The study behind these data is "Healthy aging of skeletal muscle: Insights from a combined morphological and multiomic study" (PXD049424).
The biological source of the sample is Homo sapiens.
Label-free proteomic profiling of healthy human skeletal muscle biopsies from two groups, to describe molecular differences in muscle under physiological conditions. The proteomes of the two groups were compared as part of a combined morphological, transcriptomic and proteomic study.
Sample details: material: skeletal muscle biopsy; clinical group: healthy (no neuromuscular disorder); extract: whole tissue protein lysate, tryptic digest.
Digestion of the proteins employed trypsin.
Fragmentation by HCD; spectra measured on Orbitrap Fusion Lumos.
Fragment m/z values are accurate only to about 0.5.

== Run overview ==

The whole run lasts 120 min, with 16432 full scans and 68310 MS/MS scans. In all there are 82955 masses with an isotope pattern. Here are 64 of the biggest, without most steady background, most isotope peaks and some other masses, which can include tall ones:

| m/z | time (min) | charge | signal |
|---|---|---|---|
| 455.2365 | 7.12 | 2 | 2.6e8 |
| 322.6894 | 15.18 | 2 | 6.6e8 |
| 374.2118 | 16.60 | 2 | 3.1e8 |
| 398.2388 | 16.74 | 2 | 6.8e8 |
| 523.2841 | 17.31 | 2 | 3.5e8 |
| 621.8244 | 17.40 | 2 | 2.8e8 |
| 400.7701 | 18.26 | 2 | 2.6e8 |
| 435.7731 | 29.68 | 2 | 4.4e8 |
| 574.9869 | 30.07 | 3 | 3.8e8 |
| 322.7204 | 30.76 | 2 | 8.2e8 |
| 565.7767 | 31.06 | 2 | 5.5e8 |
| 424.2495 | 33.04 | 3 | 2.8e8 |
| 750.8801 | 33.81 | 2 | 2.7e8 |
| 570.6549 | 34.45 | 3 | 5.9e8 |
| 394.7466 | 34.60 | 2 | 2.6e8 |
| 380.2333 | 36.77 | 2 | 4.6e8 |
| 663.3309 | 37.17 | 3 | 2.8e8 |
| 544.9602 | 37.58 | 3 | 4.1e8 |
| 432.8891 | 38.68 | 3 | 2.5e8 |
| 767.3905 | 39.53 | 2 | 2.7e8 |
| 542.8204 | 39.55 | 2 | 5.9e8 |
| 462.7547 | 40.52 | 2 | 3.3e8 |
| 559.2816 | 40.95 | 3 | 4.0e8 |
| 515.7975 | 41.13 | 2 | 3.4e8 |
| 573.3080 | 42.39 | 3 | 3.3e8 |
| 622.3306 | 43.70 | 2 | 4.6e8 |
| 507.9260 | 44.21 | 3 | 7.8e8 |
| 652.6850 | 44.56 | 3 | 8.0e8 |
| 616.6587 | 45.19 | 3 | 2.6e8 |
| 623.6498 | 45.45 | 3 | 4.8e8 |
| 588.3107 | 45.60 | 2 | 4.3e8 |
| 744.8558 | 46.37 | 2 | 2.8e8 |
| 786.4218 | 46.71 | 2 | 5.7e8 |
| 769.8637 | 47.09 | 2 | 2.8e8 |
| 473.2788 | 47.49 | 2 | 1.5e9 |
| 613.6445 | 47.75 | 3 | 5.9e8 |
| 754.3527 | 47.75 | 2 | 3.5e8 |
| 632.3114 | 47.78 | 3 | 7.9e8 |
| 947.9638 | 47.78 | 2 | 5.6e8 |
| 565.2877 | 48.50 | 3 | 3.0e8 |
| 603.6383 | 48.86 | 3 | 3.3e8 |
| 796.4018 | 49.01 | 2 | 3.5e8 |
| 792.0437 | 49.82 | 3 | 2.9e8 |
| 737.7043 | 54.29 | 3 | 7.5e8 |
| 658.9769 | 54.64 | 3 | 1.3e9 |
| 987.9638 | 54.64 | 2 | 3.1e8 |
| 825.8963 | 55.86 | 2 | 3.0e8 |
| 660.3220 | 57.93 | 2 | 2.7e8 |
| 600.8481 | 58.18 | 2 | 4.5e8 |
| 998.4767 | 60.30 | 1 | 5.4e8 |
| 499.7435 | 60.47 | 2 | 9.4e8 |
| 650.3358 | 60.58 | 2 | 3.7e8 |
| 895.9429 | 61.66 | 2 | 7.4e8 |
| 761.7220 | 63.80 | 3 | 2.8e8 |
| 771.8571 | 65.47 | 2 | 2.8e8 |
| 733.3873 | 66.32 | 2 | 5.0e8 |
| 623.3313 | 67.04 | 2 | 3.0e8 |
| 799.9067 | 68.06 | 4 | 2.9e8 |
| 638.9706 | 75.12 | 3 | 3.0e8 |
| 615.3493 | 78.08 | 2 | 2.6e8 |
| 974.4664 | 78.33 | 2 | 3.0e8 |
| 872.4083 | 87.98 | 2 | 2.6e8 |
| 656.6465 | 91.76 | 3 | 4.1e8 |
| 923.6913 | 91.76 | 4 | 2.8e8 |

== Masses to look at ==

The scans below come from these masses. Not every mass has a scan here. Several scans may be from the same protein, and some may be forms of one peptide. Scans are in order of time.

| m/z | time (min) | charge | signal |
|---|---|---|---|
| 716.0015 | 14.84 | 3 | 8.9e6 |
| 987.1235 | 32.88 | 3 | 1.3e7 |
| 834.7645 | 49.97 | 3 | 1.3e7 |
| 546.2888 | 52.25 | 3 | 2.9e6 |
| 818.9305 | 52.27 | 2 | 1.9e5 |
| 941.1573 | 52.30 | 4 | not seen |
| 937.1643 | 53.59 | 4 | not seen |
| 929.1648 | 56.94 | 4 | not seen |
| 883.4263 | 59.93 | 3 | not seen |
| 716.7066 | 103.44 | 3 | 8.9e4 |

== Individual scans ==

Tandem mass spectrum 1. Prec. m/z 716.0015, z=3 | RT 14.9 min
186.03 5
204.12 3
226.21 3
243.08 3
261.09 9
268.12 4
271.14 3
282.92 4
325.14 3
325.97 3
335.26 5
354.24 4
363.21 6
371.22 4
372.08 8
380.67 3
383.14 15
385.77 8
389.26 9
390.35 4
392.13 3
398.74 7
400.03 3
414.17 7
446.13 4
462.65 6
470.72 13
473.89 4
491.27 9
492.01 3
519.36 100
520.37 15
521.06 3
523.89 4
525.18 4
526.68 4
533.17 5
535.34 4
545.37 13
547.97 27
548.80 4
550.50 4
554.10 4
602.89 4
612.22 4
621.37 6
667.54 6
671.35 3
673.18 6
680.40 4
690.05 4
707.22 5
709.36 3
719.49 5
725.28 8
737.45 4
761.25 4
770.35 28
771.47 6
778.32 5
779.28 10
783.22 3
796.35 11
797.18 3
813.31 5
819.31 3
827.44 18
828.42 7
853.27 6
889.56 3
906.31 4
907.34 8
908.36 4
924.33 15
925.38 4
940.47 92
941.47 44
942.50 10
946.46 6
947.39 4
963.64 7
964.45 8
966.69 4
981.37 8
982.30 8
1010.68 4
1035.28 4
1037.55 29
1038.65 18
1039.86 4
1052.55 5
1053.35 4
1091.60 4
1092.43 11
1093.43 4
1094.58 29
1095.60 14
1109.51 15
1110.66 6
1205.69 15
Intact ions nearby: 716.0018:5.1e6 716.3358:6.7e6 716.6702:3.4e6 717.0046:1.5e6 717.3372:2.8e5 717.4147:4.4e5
Likeliest peptide: no peptide assigned

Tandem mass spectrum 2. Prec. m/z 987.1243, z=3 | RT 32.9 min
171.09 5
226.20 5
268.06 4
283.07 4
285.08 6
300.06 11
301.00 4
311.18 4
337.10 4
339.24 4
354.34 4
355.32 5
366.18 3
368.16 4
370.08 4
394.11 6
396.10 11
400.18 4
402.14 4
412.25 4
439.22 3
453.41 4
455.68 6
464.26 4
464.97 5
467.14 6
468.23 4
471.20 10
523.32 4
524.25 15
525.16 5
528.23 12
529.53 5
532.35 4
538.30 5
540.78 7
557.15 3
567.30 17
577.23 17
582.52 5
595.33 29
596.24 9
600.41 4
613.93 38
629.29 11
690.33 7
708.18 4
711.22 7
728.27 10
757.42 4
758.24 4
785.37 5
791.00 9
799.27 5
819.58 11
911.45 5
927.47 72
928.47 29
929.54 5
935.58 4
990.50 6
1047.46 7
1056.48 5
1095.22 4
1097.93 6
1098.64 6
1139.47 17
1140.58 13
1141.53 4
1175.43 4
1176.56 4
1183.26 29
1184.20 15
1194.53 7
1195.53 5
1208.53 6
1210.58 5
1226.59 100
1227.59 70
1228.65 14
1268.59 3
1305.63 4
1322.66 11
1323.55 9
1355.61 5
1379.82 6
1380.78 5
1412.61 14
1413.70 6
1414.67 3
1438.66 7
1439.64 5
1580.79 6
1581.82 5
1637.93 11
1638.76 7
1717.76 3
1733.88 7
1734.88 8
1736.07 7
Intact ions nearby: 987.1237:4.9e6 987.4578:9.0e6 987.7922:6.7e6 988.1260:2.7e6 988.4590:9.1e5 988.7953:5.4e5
Likeliest peptide: GPP[Oxidation]GAAGAP[Oxidation]GPQGFQGPAGEP[Oxidation]GEP[Oxidation]GQTGPAGAR
P(correct): 55%
Also possible: GP[Oxidation]PGAAGAP[Oxidation]GPQGFQGPAGEP[Oxidation]GEP[Oxidation]GQTGPAGAR (confidence 20%)
Positional isomers that this scan does not fully resolve.
Protein: Collagen alpha-2(I) chain (COL1A2, P08123), if the peptide is right
Peak annotations for the leading candidate: {"y5": 471.20, "y6": 528.23, "y7": 629.29, "y8": 757.42, "y10": 927.47, "y10 2+": 464.26, "y11": 1056.48, "y13": 1226.59, "y13 2+": 613.93, "y14": 1355.61, "y15": 1412.61, "y17": 1580.79, "y17 2+": 791.00, "y18": 1637.93, "y18 2+": 819.58, "y23 2+": 1097.93, "y25 2+": 1183.26, "b3": 268.06, "b5": 396.10, "b6": 467.14, "b7": 524.25, "b8": 595.33, "b12": 990.50, "b13": 1047.46, "b14": 1194.53, "b15": 1322.66, "b20": 1733.88, "y13-H2O": 1208.53, "b8-H2O": 577.23, "b15-NH3": 1305.63, "a5": 368.16, "a6": 439.22, "a8": 567.30, "b7 M+1": 525.16, "b8 M+1": 596.24, "y10 M+1": 928.47, "b14 M+1": 1195.53, "y13 M+1": 1227.59, "b15 M+1": 1323.55, "y15 M+1": 1413.70, "y17 M+1": 1581.82, "y18 M+1": 1638.76, "b20 M+1": 1734.88}

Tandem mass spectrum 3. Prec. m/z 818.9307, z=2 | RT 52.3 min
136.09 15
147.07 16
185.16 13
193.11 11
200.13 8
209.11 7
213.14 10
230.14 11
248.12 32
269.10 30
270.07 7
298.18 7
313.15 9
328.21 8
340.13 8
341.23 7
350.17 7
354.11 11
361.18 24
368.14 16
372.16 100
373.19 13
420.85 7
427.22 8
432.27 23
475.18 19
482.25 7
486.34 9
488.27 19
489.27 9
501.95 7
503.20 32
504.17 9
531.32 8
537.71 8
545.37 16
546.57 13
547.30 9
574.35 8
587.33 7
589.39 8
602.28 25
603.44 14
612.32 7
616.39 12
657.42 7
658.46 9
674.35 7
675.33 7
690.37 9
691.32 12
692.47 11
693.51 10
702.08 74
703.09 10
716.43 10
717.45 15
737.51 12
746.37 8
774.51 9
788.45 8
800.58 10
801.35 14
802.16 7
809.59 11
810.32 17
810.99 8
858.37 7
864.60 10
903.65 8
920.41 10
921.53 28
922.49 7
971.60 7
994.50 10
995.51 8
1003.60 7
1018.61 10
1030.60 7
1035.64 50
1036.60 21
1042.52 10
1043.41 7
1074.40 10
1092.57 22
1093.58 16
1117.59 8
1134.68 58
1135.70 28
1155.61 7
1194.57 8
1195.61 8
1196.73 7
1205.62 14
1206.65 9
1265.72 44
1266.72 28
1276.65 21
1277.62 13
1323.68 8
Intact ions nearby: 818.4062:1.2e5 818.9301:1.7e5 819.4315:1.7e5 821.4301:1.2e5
Likeliest peptide: YAHMVNGFTALALTK
P(correct): 99%
Protein: Adenylosuccinate synthetase isozyme 1 (ADSS1, Q8N142)
Peak annotations: {"y1": 147.07, "y2": 248.12, "y3": 361.18, "y4": 432.27, "y5": 545.37, "y6": 616.39, "y7": 717.45, "y8": 864.60, "y9": 921.53, "y10": 1035.64, "y11": 1134.68, "y12": 1265.72, "y13 2+": 702.08, "b3": 372.16, "b4": 503.20, "b5": 602.28, "b6": 716.43, "b8": 920.41, "b10": 1092.57, "b11": 1205.62, "b12": 1276.65, "y2-H2O": 230.14, "y11-NH3": 1117.59, "b3-H2O": 354.11, "b10-H2O": 1074.40, "a4": 475.18, "a5": 574.35, "b3 M+1": 373.19, "b4 M+1": 504.17, "y9 M+1": 922.49, "y10 M+1": 1036.60, "b10 M+1": 1093.58, "y11 M+1": 1135.70, "b11 M+1": 1206.65, "y12 M+1": 1266.72, "b12 M+1": 1277.62}

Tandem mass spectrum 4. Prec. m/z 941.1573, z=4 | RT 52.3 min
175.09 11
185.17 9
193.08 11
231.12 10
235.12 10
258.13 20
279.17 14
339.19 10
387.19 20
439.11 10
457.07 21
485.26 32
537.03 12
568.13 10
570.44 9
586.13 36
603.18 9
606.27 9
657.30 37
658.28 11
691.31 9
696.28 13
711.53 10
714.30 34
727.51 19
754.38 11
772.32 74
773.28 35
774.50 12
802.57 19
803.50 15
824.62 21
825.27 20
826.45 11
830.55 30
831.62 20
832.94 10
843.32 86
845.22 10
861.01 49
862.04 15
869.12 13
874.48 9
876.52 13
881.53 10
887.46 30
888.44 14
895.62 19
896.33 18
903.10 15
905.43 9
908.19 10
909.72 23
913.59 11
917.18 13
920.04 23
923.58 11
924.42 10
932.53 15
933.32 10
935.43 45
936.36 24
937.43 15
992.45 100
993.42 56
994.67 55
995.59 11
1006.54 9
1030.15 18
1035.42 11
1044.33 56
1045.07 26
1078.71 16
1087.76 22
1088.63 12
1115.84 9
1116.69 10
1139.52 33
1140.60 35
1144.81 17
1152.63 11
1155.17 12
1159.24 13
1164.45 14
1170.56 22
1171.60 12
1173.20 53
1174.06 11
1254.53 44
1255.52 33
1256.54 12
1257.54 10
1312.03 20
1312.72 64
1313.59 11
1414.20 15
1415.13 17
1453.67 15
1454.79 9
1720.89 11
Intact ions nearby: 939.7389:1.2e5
Likeliest peptide: GPQGHQGPAGP[Oxidation]P[Oxidation]GP[Oxidation]P[Oxidation]GPP[Oxidation]GPP[Oxidation]GVSGGGYDFGYDGDFYR
P(correct): 60%
Also possible: GP[Oxidation]QGHQGPAGPP[Oxidation]GP[Oxidation]P[Oxidation]GPP[Oxidation]GPP[Oxidation]GVSGGGYDFGYDGDFYR (confidence 10%)
Positional isomers that this scan does not fully resolve.
Protein: Collagen alpha-2(I) chain (COL1A2, P08123), if the peptide is right
Peak annotations for the leading candidate: {"y1": 175.09, "y3": 485.26, "y5": 657.30, "y6": 772.32, "y7": 935.43, "y8": 992.45, "y9": 1139.52, "y9 2+": 570.44, "y10": 1254.53, "y22 2+": 1155.17, "b9": 830.55, "b10": 887.46, "b13": 1170.56, "b13 2+": 586.13, "b16": 1453.67, "b16 2+": 727.51, "b19": 1720.89, "b19 2+": 861.01, "b20 2+": 909.72, "b22 2+": 994.67, "b23 2+": 1044.33, "b24 2+": 1087.76, "b26 2+": 1144.81, "b27 2+": 1173.20, "b29 2+": 1312.03, "b31 2+": 1414.20, "y6-H2O": 754.38, "b13-H2O": 1152.63, "b24-H2O 2+": 1078.71, "y5 M+1": 658.28, "y6 M+1": 773.28, "b9 M+1": 831.62, "b10 M+1": 888.44, "y7 M+1": 936.36, "y8 M+1": 993.42, "b13 M+1": 1171.60, "y10 M+1": 1255.52, "b16 M+1": 1454.79}

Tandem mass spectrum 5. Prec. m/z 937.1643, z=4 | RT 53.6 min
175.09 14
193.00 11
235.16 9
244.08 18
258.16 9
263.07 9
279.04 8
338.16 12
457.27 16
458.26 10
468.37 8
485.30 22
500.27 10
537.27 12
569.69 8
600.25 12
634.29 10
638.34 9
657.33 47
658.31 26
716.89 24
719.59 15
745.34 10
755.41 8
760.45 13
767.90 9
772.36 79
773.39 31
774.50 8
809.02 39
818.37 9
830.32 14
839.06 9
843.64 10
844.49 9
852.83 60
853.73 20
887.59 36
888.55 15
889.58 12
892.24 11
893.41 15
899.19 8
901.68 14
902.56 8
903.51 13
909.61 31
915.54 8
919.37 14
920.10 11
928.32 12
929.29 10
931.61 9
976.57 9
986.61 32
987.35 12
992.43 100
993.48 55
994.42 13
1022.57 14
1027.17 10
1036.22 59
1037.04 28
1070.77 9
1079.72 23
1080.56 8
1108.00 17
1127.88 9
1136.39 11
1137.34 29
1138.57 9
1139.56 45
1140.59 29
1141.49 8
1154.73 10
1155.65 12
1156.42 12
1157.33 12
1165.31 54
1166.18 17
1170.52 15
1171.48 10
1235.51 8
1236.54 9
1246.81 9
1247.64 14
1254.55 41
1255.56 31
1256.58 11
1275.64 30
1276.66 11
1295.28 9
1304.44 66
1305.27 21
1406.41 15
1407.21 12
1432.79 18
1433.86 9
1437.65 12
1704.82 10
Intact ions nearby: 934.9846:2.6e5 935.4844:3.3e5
Likeliest peptide: GPQGHQGPAGP[Oxidation]P[Oxidation]GPP[Oxidation]GPP[Oxidation]GPP[Oxidation]GVSGGGYDFGYDGDFYR
P(correct): 65%
Protein: Collagen alpha-2(I) chain (COL1A2, P08123), if the peptide is right
Peak annotations: {"y1": 175.09, "y2": 338.16, "y3": 485.30, "y4": 600.25, "y5": 657.33, "y6": 772.36, "y8": 992.43, "y9": 1139.56, "y10": 1254.55, "b10": 887.59, "b13": 1170.52, "b16": 1437.65, "b16 2+": 719.59, "b17 2+": 767.90, "b19 2+": 852.83, "b20 2+": 901.68, "b22 2+": 986.61, "b23 2+": 1036.22, "b24 2+": 1079.72, "b25 2+": 1108.00, "b27 2+": 1165.31, "b28 2+": 1246.81, "b29 2+": 1304.44, "b31 2+": 1406.41, "y6-NH3": 755.41, "y10-H2O": 1236.54, "b23-H2O 2+": 1027.17, "b24-H2O 2+": 1070.77, "b29-H2O 2+": 1295.28, "b14 2+ or a7": 634.29, "y34 3+ or b26 2+": 1136.39, "b19 or b36 2+": 1704.82, "y5 M+1": 658.31, "y6 M+1": 773.39, "b10 M+1": 888.55, "y8 M+1": 993.48, "y9 M+1": 1140.59, "b13 M+1": 1171.48, "y10 M+1": 1255.56}

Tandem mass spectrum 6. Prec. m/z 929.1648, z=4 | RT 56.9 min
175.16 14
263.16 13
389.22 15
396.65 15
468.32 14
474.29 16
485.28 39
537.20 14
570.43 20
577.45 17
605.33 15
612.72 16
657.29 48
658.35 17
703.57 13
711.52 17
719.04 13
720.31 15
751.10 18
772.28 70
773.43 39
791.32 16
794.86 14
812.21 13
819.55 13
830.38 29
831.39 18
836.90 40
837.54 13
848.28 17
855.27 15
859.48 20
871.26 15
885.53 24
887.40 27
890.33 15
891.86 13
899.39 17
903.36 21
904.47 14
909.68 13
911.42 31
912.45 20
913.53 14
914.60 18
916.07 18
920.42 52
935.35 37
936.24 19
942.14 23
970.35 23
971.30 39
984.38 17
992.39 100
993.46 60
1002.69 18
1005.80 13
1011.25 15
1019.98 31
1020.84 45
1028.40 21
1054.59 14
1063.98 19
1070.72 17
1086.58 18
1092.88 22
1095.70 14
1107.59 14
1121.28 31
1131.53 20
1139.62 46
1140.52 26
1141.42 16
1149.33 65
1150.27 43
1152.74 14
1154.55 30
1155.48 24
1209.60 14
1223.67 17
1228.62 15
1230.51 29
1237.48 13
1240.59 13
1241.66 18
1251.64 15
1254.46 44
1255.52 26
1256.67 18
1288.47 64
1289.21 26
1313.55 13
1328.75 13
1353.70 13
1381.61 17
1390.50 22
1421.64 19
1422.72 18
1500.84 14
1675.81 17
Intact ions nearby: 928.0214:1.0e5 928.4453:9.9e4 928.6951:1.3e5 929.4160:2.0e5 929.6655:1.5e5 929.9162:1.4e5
Likeliest peptide: GPQGHQGPAGPP[Oxidation]GPP[Oxidation]GPPGPP[Oxidation]GVSGGGYDFGYDGDFYR
P(correct): 65%
Protein: Collagen alpha-2(I) chain (COL1A2, P08123), if the peptide is right
Peak annotations: {"y1": 175.16, "y3": 485.28, "y5": 657.29, "y6": 772.28, "y7": 935.35, "y8": 992.39, "y9": 1139.62, "y9 2+": 570.43, "y10": 1254.46, "y14 2+": 794.86, "b6": 605.33, "b9": 830.38, "b10": 887.40, "b11": 984.38, "b13": 1154.55, "b14": 1251.64, "b16": 1421.64, "b16 2+": 711.52, "b19 2+": 836.90, "b20 2+": 885.53, "b21 2+": 942.14, "b22 2+": 970.35, "b23 2+": 1019.98, "b24 2+": 1063.98, "b27 2+": 1149.33, "b28 2+": 1230.51, "b29 2+": 1288.47, "y10-NH3": 1237.48, "b24-H2O 2+": 1054.59, "y5 M+1": 658.35, "y6 M+1": 773.43, "b9 M+1": 831.39, "y7 M+1": 936.24, "y8 M+1": 993.46, "y9 M+1": 1140.52, "b13 M+1": 1155.48, "y10 M+1": 1255.52, "b16 M+1": 1422.72}

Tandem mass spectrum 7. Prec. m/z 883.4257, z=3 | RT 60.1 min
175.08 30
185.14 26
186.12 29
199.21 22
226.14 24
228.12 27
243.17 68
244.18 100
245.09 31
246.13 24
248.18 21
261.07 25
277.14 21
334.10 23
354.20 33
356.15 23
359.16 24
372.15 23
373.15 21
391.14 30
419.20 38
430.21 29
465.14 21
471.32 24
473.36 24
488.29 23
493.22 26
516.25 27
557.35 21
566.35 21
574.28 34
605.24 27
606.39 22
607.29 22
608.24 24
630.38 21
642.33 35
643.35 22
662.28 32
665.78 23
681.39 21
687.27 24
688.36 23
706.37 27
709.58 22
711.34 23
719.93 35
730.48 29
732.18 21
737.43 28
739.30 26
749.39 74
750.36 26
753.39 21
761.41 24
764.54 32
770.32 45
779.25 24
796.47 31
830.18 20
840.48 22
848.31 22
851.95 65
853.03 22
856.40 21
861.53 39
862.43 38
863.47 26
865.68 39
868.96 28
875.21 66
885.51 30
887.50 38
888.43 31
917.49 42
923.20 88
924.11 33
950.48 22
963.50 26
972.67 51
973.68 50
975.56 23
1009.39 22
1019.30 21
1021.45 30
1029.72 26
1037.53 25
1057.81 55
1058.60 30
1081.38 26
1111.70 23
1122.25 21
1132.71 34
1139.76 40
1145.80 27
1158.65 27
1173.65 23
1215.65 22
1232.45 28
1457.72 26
Likeliest peptide: EGGQYGLVAACAAGGQGHAMIVEAYPK
P(correct): 90%
Protein: Trifunctional enzyme subunit beta, mitochondrial (HADHB, P55084)
Peak annotations: {"y2": 244.18, "y6": 706.37, "y8": 950.48, "y10": 1158.65, "y11": 1215.65, "y14": 1457.72, "y17 2+": 851.95, "y18 2+": 887.50, "y19 2+": 923.20, "y20 2+": 972.67, "y22 2+": 1057.81, "b4": 372.15, "b9": 875.21, "b6-H2O": 574.28, "b7-H2O": 687.27, "b3-H2O or y2-H2O": 226.14, "y9 or b22 2+": 1021.45}

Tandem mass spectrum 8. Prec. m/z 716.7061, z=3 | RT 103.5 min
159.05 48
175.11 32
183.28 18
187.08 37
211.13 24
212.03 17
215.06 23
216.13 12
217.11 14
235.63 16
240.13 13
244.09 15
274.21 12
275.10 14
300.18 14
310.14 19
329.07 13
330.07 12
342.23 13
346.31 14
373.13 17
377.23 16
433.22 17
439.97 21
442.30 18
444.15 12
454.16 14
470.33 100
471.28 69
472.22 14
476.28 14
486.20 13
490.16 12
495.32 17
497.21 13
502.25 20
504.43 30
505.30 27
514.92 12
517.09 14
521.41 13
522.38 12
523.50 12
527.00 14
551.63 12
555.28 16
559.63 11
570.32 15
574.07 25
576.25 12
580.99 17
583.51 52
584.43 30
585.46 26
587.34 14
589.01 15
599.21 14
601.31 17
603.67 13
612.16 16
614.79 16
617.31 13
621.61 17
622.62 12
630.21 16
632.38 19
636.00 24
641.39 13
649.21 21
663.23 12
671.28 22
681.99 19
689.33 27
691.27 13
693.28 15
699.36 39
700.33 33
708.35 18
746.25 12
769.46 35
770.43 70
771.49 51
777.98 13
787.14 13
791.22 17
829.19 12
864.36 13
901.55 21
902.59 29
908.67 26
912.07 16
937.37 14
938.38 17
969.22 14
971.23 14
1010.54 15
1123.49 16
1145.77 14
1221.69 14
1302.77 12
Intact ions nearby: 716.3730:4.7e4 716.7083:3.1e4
Likeliest peptide: TPTGEGLLDSPSKTMSIKER as its M+1 isotope
P(correct): 30%
Protein: Supervillin (SVIL, O95425), if the peptide is right
Peak annotations: {"y1": 175.11, "y7": 864.36, "y10 2+": 589.01, "b3": 300.18, "b8": 769.46, "b5 or b10 2+": 486.20, "y5 or y11 2+": 632.38}

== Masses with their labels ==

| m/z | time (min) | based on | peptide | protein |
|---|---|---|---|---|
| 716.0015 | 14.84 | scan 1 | unlabelled | - |
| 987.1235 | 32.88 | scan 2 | GPP[Oxidation]GAAGAP[Oxidation]GPQGFQGPAGEP[Oxidation]GEP[Oxidation]GQTGPAGAR (uncertain) | COL1A2, if the peptide is right |
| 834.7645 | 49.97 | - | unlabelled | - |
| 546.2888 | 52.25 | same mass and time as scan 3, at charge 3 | YAHMVNGFTALALTK | ADSS1 |
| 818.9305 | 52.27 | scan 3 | YAHMVNGFTALALTK | ADSS1 |
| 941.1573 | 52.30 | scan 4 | GPQGHQGPAGP[Oxidation]P[Oxidation]GP[Oxidation]P[Oxidation]GPP[Oxidation]GPP[Oxidation]GVSGGGYDFGYDGDFYR (uncertain) | COL1A2, if the peptide is right |
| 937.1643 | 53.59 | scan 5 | GPQGHQGPAGP[Oxidation]P[Oxidation]GPP[Oxidation]GPP[Oxidation]GPP[Oxidation]GVSGGGYDFGYDGDFYR (uncertain) | COL1A2, if the peptide is right |
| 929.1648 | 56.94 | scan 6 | GPQGHQGPAGPP[Oxidation]GPP[Oxidation]GPPGPP[Oxidation]GVSGGGYDFGYDGDFYR (uncertain) | COL1A2, if the peptide is right |
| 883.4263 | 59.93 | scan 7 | EGGQYGLVAACAAGGQGHAMIVEAYPK | HADHB |
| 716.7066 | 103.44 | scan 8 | TPTGEGLLDSPSKTMSIKER as its M+1 isotope (only a guess) | SVIL, if the peptide is right |